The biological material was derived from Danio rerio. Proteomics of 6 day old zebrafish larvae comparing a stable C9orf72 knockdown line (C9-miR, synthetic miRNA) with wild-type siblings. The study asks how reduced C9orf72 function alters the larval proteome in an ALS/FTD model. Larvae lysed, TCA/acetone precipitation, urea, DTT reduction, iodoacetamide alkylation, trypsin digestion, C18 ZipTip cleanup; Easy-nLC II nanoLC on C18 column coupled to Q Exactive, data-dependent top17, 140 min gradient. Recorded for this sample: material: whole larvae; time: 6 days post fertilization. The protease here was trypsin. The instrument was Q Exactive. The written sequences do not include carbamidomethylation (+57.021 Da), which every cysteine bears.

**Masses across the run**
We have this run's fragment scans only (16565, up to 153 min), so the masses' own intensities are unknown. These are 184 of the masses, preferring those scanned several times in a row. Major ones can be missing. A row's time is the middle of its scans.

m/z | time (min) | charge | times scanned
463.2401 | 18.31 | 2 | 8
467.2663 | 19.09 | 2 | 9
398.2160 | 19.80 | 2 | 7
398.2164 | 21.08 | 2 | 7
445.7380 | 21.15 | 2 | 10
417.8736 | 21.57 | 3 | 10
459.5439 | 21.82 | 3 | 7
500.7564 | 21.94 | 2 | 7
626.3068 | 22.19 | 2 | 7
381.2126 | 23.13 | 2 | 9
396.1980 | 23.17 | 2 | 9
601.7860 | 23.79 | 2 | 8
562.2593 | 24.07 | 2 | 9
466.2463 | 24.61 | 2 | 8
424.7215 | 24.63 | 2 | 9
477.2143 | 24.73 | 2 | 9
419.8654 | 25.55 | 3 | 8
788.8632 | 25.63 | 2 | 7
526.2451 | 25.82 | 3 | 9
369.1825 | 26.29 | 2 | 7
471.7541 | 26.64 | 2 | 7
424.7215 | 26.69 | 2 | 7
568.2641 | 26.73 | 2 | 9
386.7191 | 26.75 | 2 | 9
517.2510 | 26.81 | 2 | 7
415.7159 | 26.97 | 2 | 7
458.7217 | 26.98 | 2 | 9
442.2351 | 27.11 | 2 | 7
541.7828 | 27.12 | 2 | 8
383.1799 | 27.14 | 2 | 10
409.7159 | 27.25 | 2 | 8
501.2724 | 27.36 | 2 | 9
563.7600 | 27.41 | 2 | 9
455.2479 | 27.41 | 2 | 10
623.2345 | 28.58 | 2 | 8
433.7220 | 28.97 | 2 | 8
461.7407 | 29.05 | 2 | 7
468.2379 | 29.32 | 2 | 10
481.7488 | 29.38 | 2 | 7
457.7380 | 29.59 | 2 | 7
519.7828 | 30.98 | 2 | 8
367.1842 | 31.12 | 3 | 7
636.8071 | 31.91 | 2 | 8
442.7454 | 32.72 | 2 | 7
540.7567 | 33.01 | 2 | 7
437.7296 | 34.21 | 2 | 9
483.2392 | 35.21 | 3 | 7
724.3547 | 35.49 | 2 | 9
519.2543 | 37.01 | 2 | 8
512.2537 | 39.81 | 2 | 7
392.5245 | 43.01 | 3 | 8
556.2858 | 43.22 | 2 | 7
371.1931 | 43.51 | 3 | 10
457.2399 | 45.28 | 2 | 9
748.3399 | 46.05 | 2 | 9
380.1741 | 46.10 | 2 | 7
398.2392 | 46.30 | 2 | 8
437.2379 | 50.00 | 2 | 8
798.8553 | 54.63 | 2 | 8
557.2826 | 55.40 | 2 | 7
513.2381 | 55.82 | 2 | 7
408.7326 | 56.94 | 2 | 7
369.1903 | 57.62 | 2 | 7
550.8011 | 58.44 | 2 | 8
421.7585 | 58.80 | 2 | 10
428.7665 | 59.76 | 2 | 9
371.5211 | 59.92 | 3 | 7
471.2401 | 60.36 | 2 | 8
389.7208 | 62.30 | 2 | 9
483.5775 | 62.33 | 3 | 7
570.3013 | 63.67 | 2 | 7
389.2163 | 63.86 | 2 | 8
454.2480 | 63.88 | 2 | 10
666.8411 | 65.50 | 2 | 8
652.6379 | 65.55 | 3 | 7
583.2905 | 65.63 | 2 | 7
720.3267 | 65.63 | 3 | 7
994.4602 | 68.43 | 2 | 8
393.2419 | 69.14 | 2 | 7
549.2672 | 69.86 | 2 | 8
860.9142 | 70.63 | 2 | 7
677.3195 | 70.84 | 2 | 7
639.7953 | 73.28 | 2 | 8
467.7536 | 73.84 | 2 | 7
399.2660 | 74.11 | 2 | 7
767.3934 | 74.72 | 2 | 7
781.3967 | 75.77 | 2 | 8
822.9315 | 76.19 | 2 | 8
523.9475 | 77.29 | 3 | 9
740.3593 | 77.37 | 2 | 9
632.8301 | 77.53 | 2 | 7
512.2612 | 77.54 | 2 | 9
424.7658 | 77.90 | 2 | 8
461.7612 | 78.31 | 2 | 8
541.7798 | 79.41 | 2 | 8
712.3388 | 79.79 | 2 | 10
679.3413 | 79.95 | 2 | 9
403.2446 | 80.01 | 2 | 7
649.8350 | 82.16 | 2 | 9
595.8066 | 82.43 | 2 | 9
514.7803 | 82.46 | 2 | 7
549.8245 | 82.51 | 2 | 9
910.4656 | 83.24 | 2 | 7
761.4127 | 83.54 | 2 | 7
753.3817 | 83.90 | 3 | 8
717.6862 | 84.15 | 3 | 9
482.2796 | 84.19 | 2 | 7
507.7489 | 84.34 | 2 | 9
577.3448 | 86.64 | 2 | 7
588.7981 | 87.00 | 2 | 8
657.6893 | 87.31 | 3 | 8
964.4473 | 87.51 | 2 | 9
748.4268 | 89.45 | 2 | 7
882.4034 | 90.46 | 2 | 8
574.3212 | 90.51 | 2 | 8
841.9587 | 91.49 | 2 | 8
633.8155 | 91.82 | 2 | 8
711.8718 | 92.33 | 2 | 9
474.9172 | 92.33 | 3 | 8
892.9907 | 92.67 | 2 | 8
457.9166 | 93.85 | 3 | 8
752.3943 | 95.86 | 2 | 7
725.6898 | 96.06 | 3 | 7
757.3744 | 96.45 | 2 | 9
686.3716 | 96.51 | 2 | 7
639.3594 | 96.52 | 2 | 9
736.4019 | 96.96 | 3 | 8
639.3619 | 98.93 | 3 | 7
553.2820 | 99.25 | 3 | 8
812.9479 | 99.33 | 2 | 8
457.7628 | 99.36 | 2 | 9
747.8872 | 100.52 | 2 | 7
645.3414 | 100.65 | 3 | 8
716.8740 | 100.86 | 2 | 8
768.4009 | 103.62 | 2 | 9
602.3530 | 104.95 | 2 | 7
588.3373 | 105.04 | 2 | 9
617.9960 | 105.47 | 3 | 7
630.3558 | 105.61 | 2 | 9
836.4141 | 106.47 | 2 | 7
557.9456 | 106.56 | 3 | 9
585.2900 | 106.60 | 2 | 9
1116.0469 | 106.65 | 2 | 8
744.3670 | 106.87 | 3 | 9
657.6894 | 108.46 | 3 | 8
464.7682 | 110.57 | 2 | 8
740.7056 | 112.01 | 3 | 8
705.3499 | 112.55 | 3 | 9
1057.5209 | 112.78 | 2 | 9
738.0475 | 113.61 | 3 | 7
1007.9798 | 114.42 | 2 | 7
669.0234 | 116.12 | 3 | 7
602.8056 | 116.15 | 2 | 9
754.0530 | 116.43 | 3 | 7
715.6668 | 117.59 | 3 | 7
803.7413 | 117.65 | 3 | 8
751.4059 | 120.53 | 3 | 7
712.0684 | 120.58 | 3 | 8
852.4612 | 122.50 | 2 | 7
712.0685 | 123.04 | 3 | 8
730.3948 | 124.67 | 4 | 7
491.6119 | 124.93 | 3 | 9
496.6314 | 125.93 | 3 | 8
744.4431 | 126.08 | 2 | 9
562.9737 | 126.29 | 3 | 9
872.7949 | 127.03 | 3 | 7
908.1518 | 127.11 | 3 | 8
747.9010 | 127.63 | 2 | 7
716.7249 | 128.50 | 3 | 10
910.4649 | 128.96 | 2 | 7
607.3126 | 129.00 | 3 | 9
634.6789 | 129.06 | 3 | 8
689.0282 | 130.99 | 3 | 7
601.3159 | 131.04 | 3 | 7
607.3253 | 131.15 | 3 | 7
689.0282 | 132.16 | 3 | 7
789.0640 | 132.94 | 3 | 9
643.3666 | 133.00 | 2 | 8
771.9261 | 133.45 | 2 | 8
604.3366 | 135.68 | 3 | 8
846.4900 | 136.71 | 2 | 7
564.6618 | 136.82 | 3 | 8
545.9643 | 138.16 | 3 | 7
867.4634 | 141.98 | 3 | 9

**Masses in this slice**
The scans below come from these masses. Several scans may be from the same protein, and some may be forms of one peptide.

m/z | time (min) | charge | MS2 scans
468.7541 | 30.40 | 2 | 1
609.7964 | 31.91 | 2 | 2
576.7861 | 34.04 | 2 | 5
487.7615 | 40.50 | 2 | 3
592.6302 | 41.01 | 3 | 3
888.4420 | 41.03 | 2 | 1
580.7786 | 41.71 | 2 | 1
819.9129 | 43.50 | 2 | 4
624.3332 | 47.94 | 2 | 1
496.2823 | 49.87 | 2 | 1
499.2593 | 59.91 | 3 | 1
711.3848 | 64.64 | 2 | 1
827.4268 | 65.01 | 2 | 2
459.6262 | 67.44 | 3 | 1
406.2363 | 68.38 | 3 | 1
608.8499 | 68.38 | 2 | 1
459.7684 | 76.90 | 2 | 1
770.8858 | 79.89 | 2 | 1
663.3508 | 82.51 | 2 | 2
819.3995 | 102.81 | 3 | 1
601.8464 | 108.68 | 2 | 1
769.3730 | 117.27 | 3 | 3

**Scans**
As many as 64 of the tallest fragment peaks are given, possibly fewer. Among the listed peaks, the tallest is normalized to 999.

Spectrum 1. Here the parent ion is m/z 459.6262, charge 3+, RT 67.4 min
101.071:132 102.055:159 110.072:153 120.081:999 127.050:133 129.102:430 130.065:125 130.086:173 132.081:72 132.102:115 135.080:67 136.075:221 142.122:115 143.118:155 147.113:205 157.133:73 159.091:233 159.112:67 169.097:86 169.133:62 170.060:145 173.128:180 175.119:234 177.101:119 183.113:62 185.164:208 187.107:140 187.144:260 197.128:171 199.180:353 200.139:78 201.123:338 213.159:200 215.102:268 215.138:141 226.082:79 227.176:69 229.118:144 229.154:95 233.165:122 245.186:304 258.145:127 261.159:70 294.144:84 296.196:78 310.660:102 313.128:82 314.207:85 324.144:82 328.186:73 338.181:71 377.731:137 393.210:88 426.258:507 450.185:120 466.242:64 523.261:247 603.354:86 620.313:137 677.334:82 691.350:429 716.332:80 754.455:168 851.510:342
Best candidate: LTVLVPPAKPVSR [90%]
From: F11 receptor, tandem duplicate 1 isoform X1 (f11r.1, A0AC58JHH1)
Interpreted peaks: 175.119 y1+, 187.144 a2+, 197.128 b2-H2O+, 215.138 b2+, 296.196 b3-H2O+, 314.207 b3+, 377.731 y7++, 426.258 y8++, 754.455 y7+, 851.510 y8+

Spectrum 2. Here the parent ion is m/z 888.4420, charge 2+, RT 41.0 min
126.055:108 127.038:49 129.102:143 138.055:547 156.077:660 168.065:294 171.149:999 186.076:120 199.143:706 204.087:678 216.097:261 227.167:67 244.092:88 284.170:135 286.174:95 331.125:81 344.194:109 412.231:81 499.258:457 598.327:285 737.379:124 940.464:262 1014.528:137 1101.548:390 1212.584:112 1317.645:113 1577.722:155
Best candidate: VVSSSSQSTSEVVSQKH [99%]
From: Keratin 92 (krt92, A0A8M1N5Q5) (or a close relative)
Interpreted peaks: 156.077 y1+, 171.149 a2+, 199.143 b2+, 216.097 SQ internal, 284.170 y2+, 286.174 b3+, 412.231 y3+, 499.258 y4+, 598.327 y5+, 1014.528 y9+, 1101.548 y10+, 1212.584 y11-NH3+, 1577.722 y15+

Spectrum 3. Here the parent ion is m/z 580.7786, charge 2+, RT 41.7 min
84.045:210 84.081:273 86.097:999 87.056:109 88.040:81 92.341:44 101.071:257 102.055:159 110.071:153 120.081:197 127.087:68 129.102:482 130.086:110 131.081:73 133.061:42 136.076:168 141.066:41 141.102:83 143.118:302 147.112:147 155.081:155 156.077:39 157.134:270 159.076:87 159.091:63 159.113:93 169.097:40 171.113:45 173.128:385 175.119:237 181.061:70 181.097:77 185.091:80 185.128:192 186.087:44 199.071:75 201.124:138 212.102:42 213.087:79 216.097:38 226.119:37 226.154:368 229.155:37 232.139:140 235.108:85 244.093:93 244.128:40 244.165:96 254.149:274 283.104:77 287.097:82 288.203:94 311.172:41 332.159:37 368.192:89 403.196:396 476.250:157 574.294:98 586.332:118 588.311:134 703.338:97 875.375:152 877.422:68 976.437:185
Best candidate: LATGDDNGEIR [99%]
From: Apoptotic protease-activating factor 1 (apaf1, Q9I9H8)
Interpreted peaks: 84.045 imm E-H2O, 86.097 imm L/I, 87.056 imm N, 88.040 imm D, 102.055 imm E, 157.134 a2+, 175.119 y1+, 185.128 b2+, 287.097 DNG internal, 288.203 y2+, 588.311 y5+, 703.338 y6+, 875.375 y8+, 976.437 y9+

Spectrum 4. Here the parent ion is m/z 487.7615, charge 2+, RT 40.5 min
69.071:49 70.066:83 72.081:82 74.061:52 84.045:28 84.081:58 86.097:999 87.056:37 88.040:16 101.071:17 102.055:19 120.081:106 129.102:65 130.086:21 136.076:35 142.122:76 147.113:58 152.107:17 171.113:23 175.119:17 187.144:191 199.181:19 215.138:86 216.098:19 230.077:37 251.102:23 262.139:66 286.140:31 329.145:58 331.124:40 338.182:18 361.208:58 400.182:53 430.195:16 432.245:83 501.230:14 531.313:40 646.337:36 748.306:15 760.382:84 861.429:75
Best candidate: ITNDVAVDK [99%]
From: Activated leukocyte cell adhesion molecule b (alcamb, F1QE54)
Interpreted peaks: 72.081 imm V, 74.061 imm T, 84.081 imm K-NH3, 86.097 imm L/I, 87.056 imm N, 88.040 imm D, 129.102 y1-H2O+, 130.086 y1-NH3+, 147.113 y1+, 171.113 VA internal, 187.144 a2+, 215.138 b2+, 216.098 TN internal, 230.077 ND internal, 262.139 y2+, 286.140 DVA internal, 329.145 NDV internal, 331.124 TND internal, 361.208 y3+, 400.182 NDVA internal, 430.195 TNDV internal, 432.245 y4+, 531.313 y5+, 646.337 y6+, 760.382 y7+, 861.429 y8+

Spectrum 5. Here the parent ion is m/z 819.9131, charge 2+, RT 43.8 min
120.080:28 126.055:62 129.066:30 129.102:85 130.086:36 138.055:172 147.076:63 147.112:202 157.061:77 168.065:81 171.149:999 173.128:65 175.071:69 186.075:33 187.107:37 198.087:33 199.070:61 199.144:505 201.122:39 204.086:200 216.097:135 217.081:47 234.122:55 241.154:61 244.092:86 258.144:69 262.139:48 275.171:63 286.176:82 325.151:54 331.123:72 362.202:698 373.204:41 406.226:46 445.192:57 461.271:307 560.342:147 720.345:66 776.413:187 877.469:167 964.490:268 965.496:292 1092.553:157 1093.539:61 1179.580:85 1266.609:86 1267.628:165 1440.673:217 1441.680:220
Against scan 2, this peptide measures about 137.06 Da lighter. Shared peaks include scan 2's b2+ and b3+. Moved by the same mass: that scan's y2+ to 147.112 (y1+ here), y3+ to 275.171 (y2+ here), y4+ to 362.202 (y3+ here), y5+ to 461.271 (y4+ here), y9+ to 877.469 (y8+ here).
Best candidate: VVSSSSQSTSEVVSQK [99%]
From: Keratin 92 (krt92, A0A8M1N5Q5) (or a close relative)
Interpreted peaks: 129.102 y1-H2O+, 130.086 y1-NH3+, 147.076 SS-CO internal, 147.112 y1+, 157.061 SS-H2O internal, 171.149 a2+, 175.071 SS internal, 187.107 VS internal, 198.087 SQ-H2O internal, 199.070 SE-H2O internal, 199.144 b2+, 216.097 SQ internal, 217.081 SE internal, 258.144 y2-NH3+, 275.171 y2+, 286.176 b3+, 362.202 y3+, 373.204 b4+, 461.271 y4+, 560.342 y5+, 776.413 y7+, 877.469 y8+, 964.490 y9+, 965.496 y9+ isotope, 1092.553 y10+, 1179.580 y11+, 1266.609 y12+, 1440.673 y14+, 1441.680 y14+ isotope

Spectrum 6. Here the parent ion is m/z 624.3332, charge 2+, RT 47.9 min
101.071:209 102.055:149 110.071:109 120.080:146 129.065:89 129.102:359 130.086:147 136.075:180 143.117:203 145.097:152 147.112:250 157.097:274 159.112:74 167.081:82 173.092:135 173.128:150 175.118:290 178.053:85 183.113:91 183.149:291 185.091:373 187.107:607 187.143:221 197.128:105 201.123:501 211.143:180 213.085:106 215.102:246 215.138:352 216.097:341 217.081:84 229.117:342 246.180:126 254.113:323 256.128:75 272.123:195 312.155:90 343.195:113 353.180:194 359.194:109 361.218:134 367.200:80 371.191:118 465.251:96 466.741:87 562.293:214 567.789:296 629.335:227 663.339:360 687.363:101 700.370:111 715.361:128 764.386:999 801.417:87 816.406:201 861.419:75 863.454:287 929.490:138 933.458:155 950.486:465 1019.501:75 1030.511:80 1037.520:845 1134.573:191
Best candidate: IPSSVTTSSNVR [99%]
From: F11 receptor, tandem duplicate 1 isoform X1 (f11r.1, A0AC58JHH1)
Interpreted peaks: 175.118 y1+, 183.149 a2+, 211.143 b2+, 254.113 PSS-H2O internal, 272.123 PSS internal, 367.200 b4-H2O+, 371.191 PSSV internal, 466.741 y9-H2O++, 562.293 y5+, 567.789 y11++, 663.339 y6+, 764.386 y7+, 863.454 y8+, 933.458 y9-NH3+, 950.486 y9+, 1019.501 y10-H2O+, 1037.520 y10+, 1134.573 y11+

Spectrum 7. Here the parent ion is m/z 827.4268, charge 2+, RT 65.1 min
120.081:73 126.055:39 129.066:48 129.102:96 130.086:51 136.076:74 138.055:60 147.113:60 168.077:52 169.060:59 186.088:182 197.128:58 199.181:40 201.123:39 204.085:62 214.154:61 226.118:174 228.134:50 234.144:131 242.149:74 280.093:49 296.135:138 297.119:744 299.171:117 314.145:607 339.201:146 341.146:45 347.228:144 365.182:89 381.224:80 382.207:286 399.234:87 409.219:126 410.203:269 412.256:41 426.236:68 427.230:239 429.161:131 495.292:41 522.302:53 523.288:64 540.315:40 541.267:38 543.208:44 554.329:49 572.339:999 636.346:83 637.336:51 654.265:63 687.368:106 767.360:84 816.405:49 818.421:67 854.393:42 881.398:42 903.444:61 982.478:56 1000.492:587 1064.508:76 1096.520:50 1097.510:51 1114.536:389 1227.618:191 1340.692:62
Best candidate: QGQIINPSEDPQLSK [99%]
From: 2-oxoisovalerate dehydrogenase subunit alpha (bckdha, Q4VBU0)
Interpreted peaks: 129.102 y1-H2O+, 130.086 y1-NH3+, 147.113 y1+, 168.077 b2-H2O+, 169.060 b2-NH3+, 186.088 b2+, 201.123 LS internal, 214.154 QI-CO internal, 226.118 PQ internal, 228.134 IN internal, 234.144 y2+, 242.149 QI internal, 296.135 b3-H2O+, 297.119 b3-NH3+, 299.171 GQI internal, 314.145 b3+, 339.201 PQL internal, 341.146 DPQ internal, 347.228 y3+, 399.234 a4+, 409.219 b4-H2O+, 410.203 b4-NH3+, 412.256 GQII internal, 426.236 PQLS internal, 427.230 b4+, 429.161 PSED internal, 522.302 b5-H2O+, 523.288 b5-NH3+, 540.315 b5+, 554.329 y5-H2O+, 572.339 y5+, 636.346 b6-H2O+, 687.368 y6+, 816.405 y7+, 818.421 precursor-H2O++, 903.444 y8+, 982.478 y9-H2O+, 1000.492 y9+, 1064.508 b10-H2O+, 1096.520 y10-H2O+, 1097.510 y10-NH3+, 1114.536 y10+, 1227.618 y11+, 1340.692 y12+

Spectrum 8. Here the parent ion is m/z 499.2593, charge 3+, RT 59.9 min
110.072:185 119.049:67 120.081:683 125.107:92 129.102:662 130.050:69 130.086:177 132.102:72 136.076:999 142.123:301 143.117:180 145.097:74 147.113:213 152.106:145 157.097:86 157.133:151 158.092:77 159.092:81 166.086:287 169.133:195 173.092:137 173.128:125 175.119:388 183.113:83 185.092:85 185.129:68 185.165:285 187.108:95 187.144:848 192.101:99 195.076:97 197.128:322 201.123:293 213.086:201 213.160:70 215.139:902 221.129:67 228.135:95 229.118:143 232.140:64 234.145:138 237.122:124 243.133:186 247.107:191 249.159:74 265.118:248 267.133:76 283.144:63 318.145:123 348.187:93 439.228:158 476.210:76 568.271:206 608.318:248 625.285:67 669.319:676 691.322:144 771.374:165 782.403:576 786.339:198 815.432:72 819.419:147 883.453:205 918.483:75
Best candidate: LEYTAVKDDINSK [99%]
From: Activated leukocyte cell adhesion molecule b (alcamb, F1QE54)
Interpreted peaks: 129.102 y1-H2O+, 130.086 y1-NH3+, 136.076 imm Y, 147.113 y1+, 166.086 y3-NH3++, 215.139 a2+, 234.145 y2+, 243.133 b2+, 348.187 y3+, 691.322 y6+, 819.419 y7+, 918.483 y8+
Probable second peptide in the scan: LTITETYR (2+), giving 175.119 y1+, 439.228 y3+, 568.271 y4+, 669.319 y5+, 782.403 y6+, 883.453 y7+

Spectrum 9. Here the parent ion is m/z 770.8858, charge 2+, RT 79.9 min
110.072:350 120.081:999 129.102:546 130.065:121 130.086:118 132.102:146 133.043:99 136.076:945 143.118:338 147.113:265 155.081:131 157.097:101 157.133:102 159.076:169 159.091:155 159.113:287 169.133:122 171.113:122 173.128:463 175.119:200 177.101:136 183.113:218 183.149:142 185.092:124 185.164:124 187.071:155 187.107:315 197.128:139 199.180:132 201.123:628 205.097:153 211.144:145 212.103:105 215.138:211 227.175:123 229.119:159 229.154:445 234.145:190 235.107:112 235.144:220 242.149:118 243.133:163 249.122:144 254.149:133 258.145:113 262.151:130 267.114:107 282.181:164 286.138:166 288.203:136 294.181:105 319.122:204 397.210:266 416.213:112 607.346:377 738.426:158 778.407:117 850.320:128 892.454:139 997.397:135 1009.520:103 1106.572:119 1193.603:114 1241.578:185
Best candidate: ISVSDFNGNPIYSK [99%]
From: Alpha-2-macroglobulin-like protein 1 (a2m3f, A0AB32TGY7)
Interpreted peaks: 120.081 imm F, 129.102 y1-H2O+, 130.086 y1-NH3+, 136.076 imm Y, 147.113 y1+, 173.128 a2+, 183.113 b2-H2O+, 201.123 b2+, 234.145 y2+, 282.181 b3-H2O+, 397.210 y3+, 607.346 y5+, 778.407 y7+, 892.454 y8+, 1241.578 y11+

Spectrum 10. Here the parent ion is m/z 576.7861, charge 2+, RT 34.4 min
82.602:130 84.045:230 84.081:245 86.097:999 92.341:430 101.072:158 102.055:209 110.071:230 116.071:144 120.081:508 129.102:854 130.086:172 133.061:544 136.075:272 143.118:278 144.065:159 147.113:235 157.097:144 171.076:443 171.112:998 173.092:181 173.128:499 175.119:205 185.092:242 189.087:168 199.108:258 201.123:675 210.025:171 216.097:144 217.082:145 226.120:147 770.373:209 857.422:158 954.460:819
Best candidate: TPPSPAPNESR [90%]
From: Metastasis-associated protein MTA3 isoform X1 (mta3, A0AC58GUE7)
Interpreted peaks: 84.045 imm E-H2O, 102.055 imm E, 171.112 a2+, 175.119 y1+, 199.108 b2+, 770.373 y7+, 857.422 y8+, 954.460 y9+

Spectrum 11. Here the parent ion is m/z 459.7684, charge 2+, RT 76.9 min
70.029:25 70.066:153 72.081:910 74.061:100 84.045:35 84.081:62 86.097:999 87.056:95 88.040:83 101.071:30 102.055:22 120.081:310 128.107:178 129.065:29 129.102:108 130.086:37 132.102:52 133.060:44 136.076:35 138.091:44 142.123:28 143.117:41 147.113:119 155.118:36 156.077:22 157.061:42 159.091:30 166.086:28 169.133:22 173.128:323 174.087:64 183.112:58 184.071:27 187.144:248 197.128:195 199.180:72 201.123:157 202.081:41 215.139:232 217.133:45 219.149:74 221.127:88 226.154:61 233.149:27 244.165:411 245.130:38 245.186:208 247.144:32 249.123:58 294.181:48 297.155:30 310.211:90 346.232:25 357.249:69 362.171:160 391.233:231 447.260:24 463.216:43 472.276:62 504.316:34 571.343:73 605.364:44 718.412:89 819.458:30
Best candidate: VTFVDLPK [99%]
From: Alpha-2-macroglobulin-like protein 1 (a2m3f, A0AB32TGY7)
Interpreted peaks: 70.066 imm P, 72.081 imm V, 74.061 imm T, 84.081 imm K-NH3, 86.097 imm L/I, 88.040 imm D, 120.081 imm F, 129.102 y1-H2O+, 130.086 y1-NH3+, 147.113 y1+, 173.128 a2+, 183.112 b2-H2O+, 201.123 b2+, 219.149 FV-CO internal, 221.127 TF-CO internal, 226.154 y2-H2O+, 244.165 y2+, 247.144 FV internal, 249.123 TF internal, 357.249 y3+, 362.171 FVD internal, 447.260 b4+, 463.216 TFVD internal, 472.276 y4+, 571.343 y5+, 718.412 y6+, 819.458 y7+

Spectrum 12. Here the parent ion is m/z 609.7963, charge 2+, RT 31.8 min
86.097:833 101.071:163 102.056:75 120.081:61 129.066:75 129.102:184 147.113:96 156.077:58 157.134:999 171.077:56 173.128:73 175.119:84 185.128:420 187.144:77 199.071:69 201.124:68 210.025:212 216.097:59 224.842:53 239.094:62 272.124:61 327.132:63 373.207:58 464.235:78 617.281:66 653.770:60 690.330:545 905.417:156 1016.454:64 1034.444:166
Best candidate: AIESQPESTEK [99%]
From: Protein disulfide-isomerase tmx3a (tmx3a, A0A8M1N5Y4)
Interpreted peaks: 86.097 imm L/I, 101.071 imm Q, 102.056 imm E, 129.102 y1-H2O+, 147.113 y1+, 157.134 a2+, 185.128 b2+, 216.097 SQ internal, 464.235 y4+, 690.330 y6+, 905.417 y8+, 1016.454 y9-H2O+

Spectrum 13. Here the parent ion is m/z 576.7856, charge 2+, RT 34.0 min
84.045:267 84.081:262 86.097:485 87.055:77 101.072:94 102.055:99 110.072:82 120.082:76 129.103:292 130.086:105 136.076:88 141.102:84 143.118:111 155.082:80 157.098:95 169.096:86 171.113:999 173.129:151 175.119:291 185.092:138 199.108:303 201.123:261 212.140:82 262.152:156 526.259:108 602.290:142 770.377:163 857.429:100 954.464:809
Same precursor as scan 10 and at about the same time. Recurring here: scan 10's b2+, y1+, y7+ and y9+.
Best candidate: TPPSPAPNESR [99%]
From: Metastasis-associated protein MTA3 isoform X1 (mta3, A0AC58GUE7)
Interpreted peaks: 84.045 imm E-H2O, 87.055 imm N, 102.055 imm E, 141.102 PA-CO internal, 157.098 PS-CO internal, 169.096 PA internal, 171.113 a2+, 175.119 y1+, 185.092 PS internal, 199.108 b2+, 262.152 y2+, 526.259 y10++, 602.290 y5+, 770.377 y7+, 954.464 y9+

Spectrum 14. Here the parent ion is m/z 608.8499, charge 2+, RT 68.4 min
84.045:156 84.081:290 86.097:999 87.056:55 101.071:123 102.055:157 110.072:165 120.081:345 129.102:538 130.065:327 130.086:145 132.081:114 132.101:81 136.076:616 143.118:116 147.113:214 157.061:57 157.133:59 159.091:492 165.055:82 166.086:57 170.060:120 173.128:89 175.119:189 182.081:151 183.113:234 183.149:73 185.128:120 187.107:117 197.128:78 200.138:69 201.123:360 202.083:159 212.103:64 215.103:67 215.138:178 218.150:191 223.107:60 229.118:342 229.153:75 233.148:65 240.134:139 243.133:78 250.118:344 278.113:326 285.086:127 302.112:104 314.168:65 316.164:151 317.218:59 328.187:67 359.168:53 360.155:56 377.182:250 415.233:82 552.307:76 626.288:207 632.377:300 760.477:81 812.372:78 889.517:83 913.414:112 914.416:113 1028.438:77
Best candidate: IDVEKPFAVAK [99%]
From: Peptidyl-prolyl cis-trans isomerase (ppib, Q6PBW4)
Interpreted peaks: 84.045 imm E-H2O, 84.081 imm K-NH3, 86.097 imm L/I, 102.055 imm E, 120.081 imm F, 129.102 y1-H2O+, 130.086 y1-NH3+, 147.113 y1+, 200.138 y2-H2O+, 201.123 a2+, 218.150 y2+, 229.118 b2+, 316.164 PFA internal, 317.218 y3+, 328.187 b3+, 415.233 PFAV internal, 552.307 y10++, 632.377 y6+, 760.477 y7+, 889.517 y8+
Probable second peptide in the scan: WDTWSNSYR (2+), giving 175.119 y1+, 302.112 b2+, 626.288 y5+, 812.372 y6+, 913.414 y7+, 1028.438 y8+

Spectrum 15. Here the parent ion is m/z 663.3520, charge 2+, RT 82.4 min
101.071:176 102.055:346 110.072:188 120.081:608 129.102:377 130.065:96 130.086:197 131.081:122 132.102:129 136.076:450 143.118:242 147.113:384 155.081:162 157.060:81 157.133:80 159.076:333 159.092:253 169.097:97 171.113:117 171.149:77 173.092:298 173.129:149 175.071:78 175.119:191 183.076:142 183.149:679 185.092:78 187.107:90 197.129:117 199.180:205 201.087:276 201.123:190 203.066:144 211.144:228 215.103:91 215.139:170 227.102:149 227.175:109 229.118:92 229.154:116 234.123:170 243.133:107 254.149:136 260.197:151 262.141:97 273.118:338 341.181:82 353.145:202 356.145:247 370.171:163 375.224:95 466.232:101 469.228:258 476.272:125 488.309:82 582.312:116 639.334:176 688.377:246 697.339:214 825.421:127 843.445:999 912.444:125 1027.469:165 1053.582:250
Best candidate: TGNPIPEELLDK [99%]
From: Thimet oligopeptidase isoform X1 (thop1, A0AC58GQ34)
Interpreted peaks: 102.055 imm E, 129.102 y1-H2O+, 130.086 y1-NH3+, 131.081 a2+, 147.113 y1+, 159.076 b2+, 262.141 y2+, 273.118 b3+, 353.145 b4-NH3+, 356.145 PEE internal, 370.171 b4+, 375.224 y3+, 466.232 b5-NH3+, 469.228 IPEE internal, 488.309 y4+, 582.312 PEELL internal, 697.339 PEELLD internal, 843.445 y7+, 1053.582 y9+
Probable second peptide in the scan: EAVDSWYSEIK (2+), giving 201.087 b2+, 260.197 y2+, 476.272 y4+, 639.334 y5+, 912.444 y7+, 1027.469 y8+

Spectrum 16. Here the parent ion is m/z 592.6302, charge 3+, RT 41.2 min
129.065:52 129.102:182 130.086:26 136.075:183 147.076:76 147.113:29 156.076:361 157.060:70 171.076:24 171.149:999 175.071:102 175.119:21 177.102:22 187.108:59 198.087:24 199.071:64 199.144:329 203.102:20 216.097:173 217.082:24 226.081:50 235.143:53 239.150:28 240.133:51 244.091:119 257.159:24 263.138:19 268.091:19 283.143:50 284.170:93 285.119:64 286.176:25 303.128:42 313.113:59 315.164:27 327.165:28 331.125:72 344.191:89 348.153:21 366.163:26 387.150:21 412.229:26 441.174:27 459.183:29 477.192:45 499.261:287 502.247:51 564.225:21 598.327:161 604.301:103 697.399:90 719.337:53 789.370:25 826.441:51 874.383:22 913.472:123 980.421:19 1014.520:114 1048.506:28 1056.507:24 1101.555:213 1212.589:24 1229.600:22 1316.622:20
Same neutral mass as scan 2, at another charge and at about the same time. The peaks in common include that scan's b3+, y1+, y2+, y3+, y4+, y5+, y9+ and y10+.
Best candidate: VVSSSSQSTSEVVSQKH [99%]
From: Keratin 92 (krt92, A0A8M1N5Q5) (or a close relative)
Interpreted peaks: 147.076 SS-CO internal, 156.076 y1+, 157.060 SS-H2O internal, 171.149 a2+, 175.071 SS internal, 187.108 VS internal, 198.087 SQ-H2O internal, 199.071 SE-H2O internal, 199.144 b2+, 216.097 SQ internal, 217.082 SE internal, 257.159 QK internal, 284.170 y2+, 285.119 SSQ-H2O internal, 286.176 b3+, 303.128 SSQ internal, 315.164 VSQ internal, 344.191 SQK internal, 412.229 y3+, 499.261 y4+, 598.327 y5+, 697.399 y6+, 789.370 y15++, 826.441 y7+, 913.472 y8+, 1014.520 y9+, 1101.555 y10+, 1212.589 y11-NH3+, 1229.600 y11+

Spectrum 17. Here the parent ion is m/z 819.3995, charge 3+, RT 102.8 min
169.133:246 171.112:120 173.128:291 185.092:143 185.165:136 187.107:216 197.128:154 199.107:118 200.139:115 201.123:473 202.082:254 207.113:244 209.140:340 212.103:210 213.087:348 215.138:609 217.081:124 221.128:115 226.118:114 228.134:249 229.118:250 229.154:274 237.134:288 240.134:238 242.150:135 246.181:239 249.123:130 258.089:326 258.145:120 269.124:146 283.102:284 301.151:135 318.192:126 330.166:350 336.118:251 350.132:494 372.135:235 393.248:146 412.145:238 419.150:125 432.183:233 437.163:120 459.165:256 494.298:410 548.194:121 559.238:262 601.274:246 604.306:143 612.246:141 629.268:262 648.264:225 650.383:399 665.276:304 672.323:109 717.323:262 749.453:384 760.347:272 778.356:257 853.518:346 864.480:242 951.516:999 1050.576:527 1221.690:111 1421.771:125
Best candidate: YGDTVEIPCNSGLVSDVGVTFVK [90%]
From: Activated leukocyte cell adhesion molecule b (alcamb, F1QE54)
Interpreted peaks: 197.128 y3++, 229.154 y2-NH3+, 240.134 SGL-H2O internal, 246.181 y2+, 258.145 SGL internal, 330.166 TVE internal, 336.118 b3+, 372.135 PCN internal, 393.248 y3+, 419.150 b4-H2O+, 437.163 b4+, 459.165 PCNS internal, 494.298 y4+, 629.268 PCNSGL internal, 650.383 y6+, 665.276 b6+, 749.453 y7+, 760.347 b7-H2O+, 778.356 b7+, 864.480 y8+, 951.516 y9+, 1050.576 y10+, 1421.771 y14+

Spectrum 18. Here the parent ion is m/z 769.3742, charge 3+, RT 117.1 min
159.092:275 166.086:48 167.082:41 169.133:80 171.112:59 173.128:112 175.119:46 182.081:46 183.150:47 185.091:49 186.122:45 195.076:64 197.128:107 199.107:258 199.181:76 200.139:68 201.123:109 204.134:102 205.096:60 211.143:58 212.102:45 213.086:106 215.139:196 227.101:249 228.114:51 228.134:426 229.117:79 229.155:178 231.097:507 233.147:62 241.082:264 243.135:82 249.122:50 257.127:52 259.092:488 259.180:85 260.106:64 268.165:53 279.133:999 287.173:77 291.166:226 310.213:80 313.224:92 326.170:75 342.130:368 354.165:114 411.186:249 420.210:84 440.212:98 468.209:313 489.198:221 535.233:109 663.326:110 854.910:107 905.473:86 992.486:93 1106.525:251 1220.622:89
Best candidate: EELGGLPEDFLNSLEKDESGK [90%]
From: Thimet oligopeptidase isoform X1 (thop1, A0AC58GQ34)
Interpreted peaks: 186.122 y2-H2O+, 204.134 y2+, 228.134 LGG internal, 231.097 a2+, 241.082 b2-H2O+, 259.092 b2+, 268.165 GLP internal, 291.166 y3+, 342.130 PED internal, 354.165 b3-H2O+, 411.186 b4-H2O+, 420.210 y4+, 468.209 b5-H2O+, 489.198 PEDF internal, 535.233 y5+, 663.326 y6+, 905.473 y8+, 992.486 y9+, 1106.525 y10+

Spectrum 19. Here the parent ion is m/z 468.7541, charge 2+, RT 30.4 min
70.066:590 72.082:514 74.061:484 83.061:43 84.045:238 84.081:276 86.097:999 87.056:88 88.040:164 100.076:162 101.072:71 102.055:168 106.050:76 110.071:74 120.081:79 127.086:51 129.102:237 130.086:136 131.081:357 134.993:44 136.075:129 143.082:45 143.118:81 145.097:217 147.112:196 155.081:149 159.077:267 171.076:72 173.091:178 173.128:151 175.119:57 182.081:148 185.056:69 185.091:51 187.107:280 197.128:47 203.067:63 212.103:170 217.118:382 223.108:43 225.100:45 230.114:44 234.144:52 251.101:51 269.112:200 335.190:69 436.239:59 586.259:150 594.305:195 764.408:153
Best candidate: ATGLSATTSK [99%]
From: Activated leukocyte cell adhesion molecule b (alcamb, F1QE54)
Interpreted peaks: 74.061 imm T, 84.081 imm K-NH3, 86.097 imm L/I, 129.102 y1-H2O+, 130.086 y1-NH3+, 145.097 a2+, 147.112 y1+, 155.081 b2-H2O+, 173.091 b2+, 212.103 b3-H2O+, 217.118 y2-NH3+, 230.114 b3+, 234.144 y2+, 335.190 y3+, 436.239 y4+, 594.305 y6+, 764.408 y8+

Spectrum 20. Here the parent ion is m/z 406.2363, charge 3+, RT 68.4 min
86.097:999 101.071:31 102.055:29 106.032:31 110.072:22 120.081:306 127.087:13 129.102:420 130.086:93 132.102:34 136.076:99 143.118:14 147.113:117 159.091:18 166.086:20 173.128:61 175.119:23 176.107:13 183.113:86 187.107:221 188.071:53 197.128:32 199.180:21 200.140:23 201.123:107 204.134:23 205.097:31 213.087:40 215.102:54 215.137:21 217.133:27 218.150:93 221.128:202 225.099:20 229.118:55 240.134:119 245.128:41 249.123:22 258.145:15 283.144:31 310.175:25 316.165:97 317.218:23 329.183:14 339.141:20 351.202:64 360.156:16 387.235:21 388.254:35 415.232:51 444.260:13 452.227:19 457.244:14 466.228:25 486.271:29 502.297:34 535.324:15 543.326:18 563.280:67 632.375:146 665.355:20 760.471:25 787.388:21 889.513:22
Same neutral mass as scan 14, at another charge and at about the same time. Shared peaks include scan 14's b2+, y1+, y2+, y3+, y6+, y7+ and y8+.
Best candidate: IDVEKPFAVAK [99%]
From: Peptidyl-prolyl cis-trans isomerase (ppib, Q6PBW4)
Interpreted peaks: 86.097 imm L/I, 102.055 imm E, 120.081 imm F, 129.102 y1-H2O+, 130.086 y1-NH3+, 147.113 y1+, 187.107 DV-CO internal, 200.140 y2-H2O+, 201.123 a2+, 215.102 DV internal, 217.133 PF-CO internal, 218.150 y2+, 229.118 b2+, 240.134 EK-H2O internal, 245.128 PF internal, 258.145 EK internal, 310.175 b3-H2O+, 316.165 PFA internal, 317.218 y3+, 388.254 y4+, 415.232 PFAV internal, 444.260 KPFA internal, 486.271 PFAVA internal, 535.324 y5+, 632.375 y6+, 665.355 b6-NH3+, 760.471 y7+, 889.513 y8+

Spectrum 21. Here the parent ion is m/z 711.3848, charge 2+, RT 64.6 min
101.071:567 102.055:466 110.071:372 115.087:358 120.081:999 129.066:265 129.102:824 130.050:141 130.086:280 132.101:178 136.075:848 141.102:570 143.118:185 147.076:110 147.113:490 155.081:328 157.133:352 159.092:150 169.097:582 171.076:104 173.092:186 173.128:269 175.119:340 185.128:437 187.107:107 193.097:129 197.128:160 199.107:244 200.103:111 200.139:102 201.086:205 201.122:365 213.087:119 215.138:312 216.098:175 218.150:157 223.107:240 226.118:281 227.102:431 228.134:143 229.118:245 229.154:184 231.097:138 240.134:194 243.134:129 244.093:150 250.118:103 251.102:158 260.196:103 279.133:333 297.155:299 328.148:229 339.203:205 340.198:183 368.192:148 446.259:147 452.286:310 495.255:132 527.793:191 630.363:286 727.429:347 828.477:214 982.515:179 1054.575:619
Best candidate: AGAPAPETPAIEAVK [95%]
From: Protein phosphatase 1B (ppm1ba, Q68FN4)
Interpreted peaks: 101.071 a2+, 102.055 imm E, 129.066 b2+, 129.102 y1-H2O+, 130.086 y1-NH3+, 147.113 y1+, 200.103 b3+, 226.118 GAP internal, 229.154 y2-NH3+, 240.134 APA internal, 297.155 b4+, 328.148 PET internal, 340.198 a5+, 368.192 b5+, 446.259 y4+, 527.793 y10++, 727.429 y7+, 828.477 y8+, 1054.575 y10+

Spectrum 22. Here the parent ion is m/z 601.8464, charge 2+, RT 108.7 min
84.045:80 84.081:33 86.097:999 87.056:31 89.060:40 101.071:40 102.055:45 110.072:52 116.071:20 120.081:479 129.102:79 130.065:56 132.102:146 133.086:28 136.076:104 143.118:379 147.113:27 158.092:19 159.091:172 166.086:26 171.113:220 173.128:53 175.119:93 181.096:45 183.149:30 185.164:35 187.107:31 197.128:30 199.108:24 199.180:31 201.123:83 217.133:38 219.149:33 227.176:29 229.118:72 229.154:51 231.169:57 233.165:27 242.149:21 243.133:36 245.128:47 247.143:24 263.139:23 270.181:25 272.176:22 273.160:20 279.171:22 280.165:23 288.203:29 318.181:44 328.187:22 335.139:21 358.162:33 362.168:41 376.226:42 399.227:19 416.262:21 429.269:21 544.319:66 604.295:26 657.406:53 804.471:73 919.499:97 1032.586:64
Best candidate: AVLDFLQQLR [99%]
From: Uncharacterized protein (abhd14b, A0AC58JQR8)
Interpreted peaks: 84.045 imm Q-NH3, 86.097 imm L/I, 101.071 imm Q, 120.081 imm F, 143.118 a2+, 158.092 y1-NH3+, 171.113 b2+, 175.119 y1+, 201.123 LD-CO internal, 229.118 LD internal, 242.149 LQ internal, 288.203 y2+, 328.187 VLD internal, 399.227 b4+, 416.262 y3+, 544.319 y4+, 657.406 y5+, 804.471 y6+, 919.499 y7+, 1032.586 y8+

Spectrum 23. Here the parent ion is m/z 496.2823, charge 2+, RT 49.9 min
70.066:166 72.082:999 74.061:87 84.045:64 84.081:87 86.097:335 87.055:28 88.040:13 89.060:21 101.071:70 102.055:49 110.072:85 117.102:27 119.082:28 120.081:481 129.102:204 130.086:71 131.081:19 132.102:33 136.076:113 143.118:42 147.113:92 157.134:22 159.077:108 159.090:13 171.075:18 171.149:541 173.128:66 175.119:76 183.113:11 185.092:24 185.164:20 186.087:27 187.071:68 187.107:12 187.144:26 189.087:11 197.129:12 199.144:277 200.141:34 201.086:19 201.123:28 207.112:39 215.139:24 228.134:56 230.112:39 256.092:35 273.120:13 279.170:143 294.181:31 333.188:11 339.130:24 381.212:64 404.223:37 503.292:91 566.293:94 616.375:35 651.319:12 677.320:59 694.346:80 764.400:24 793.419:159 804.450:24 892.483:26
Best candidate: VVVQGQSFK [99%]
From: Alpha-2-macroglobulin-like protein 1 (a2m3f, A0AB32TGY7)
Interpreted peaks: 72.082 imm V, 84.045 imm Q-NH3, 84.081 imm K-NH3, 101.071 imm Q, 120.081 imm F, 129.102 y1-H2O+, 130.086 y1-NH3+, 147.113 y1+, 171.149 a2+, 186.087 QG internal, 199.144 b2+, 200.141 VQ-CO internal, 228.134 VQ internal, 273.120 GQS internal, 294.181 y2+, 381.212 y3+, 566.293 y5+, 677.320 y6-NH3+, 694.346 y6+, 793.419 y7+, 892.483 y8+

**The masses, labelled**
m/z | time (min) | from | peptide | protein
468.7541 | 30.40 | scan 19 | ATGLSATTSK | alcamb
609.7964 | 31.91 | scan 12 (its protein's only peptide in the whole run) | AIESQPESTEK | tmx3a (rests on one peptide)
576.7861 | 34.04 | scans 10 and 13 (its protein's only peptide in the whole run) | TPPSPAPNESR | mta3 (rests on one peptide)
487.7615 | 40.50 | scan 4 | ITNDVAVDK | alcamb
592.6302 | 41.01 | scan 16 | VVSSSSQSTSEVVSQKH | krt92 (or a close relative)
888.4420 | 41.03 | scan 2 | VVSSSSQSTSEVVSQKH | krt92 (or a close relative)
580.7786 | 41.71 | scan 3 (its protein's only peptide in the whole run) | LATGDDNGEIR | apaf1 (rests on one peptide)
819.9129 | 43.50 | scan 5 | VVSSSSQSTSEVVSQK | krt92 (or a close relative)
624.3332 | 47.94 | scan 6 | IPSSVTTSSNVR | f11r.1
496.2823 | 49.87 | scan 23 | VVVQGQSFK | a2m3f
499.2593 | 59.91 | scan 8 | LEYTAVKDDINSK | alcamb
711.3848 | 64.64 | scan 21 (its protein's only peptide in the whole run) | AGAPAPETPAIEAVK | ppm1ba (rests on one peptide)
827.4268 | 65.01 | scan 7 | QGQIINPSEDPQLSK | bckdha
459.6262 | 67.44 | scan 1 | LTVLVPPAKPVSR | f11r.1
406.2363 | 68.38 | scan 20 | IDVEKPFAVAK | ppib
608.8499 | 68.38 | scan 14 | IDVEKPFAVAK | ppib
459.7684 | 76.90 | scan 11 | VTFVDLPK | a2m3f
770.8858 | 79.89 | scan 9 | ISVSDFNGNPIYSK | a2m3f
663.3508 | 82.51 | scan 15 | TGNPIPEELLDK | thop1
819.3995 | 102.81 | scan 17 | YGDTVEIPCNSGLVSDVGVTFVK | alcamb
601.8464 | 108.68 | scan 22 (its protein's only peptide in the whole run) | AVLDFLQQLR | abhd14b (rests on one peptide)
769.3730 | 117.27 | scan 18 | EELGGLPEDFLNSLEKDESGK | thop1

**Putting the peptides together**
- Scans 1 and 6: 2 peptides of F11 receptor, tandem duplicate 1 isoform X1 (f11r.1, A0AC58JHH1). These scans cover residues 116-140 of its 308 residues.
- Scans 2, 5 and 16: 2 peptides of Keratin 92 (krt92, A0A8M1N5Q5). These scans cover residues 414-430 of its 430 residues.
- Scans 4, 8, 17 and 19: 4 peptides of Activated leukocyte cell adhesion molecule b (alcamb, F1QE54). These scans cover residues 29-51 and 177-208 of its 562 residues.
- Scans 9, 11 and 23: 3 peptides of Alpha-2-macroglobulin-like protein 1 (a2m3f, A0AB32TGY7). These scans cover residues 122-130, 366-373 and 385-398 of its 1457 residues.
- Scans 15 and 18: 2 peptides of Thimet oligopeptidase isoform X1 (thop1, A0AC58GQ34). These scans cover residues 212-232 and 545-556 of its 707 residues.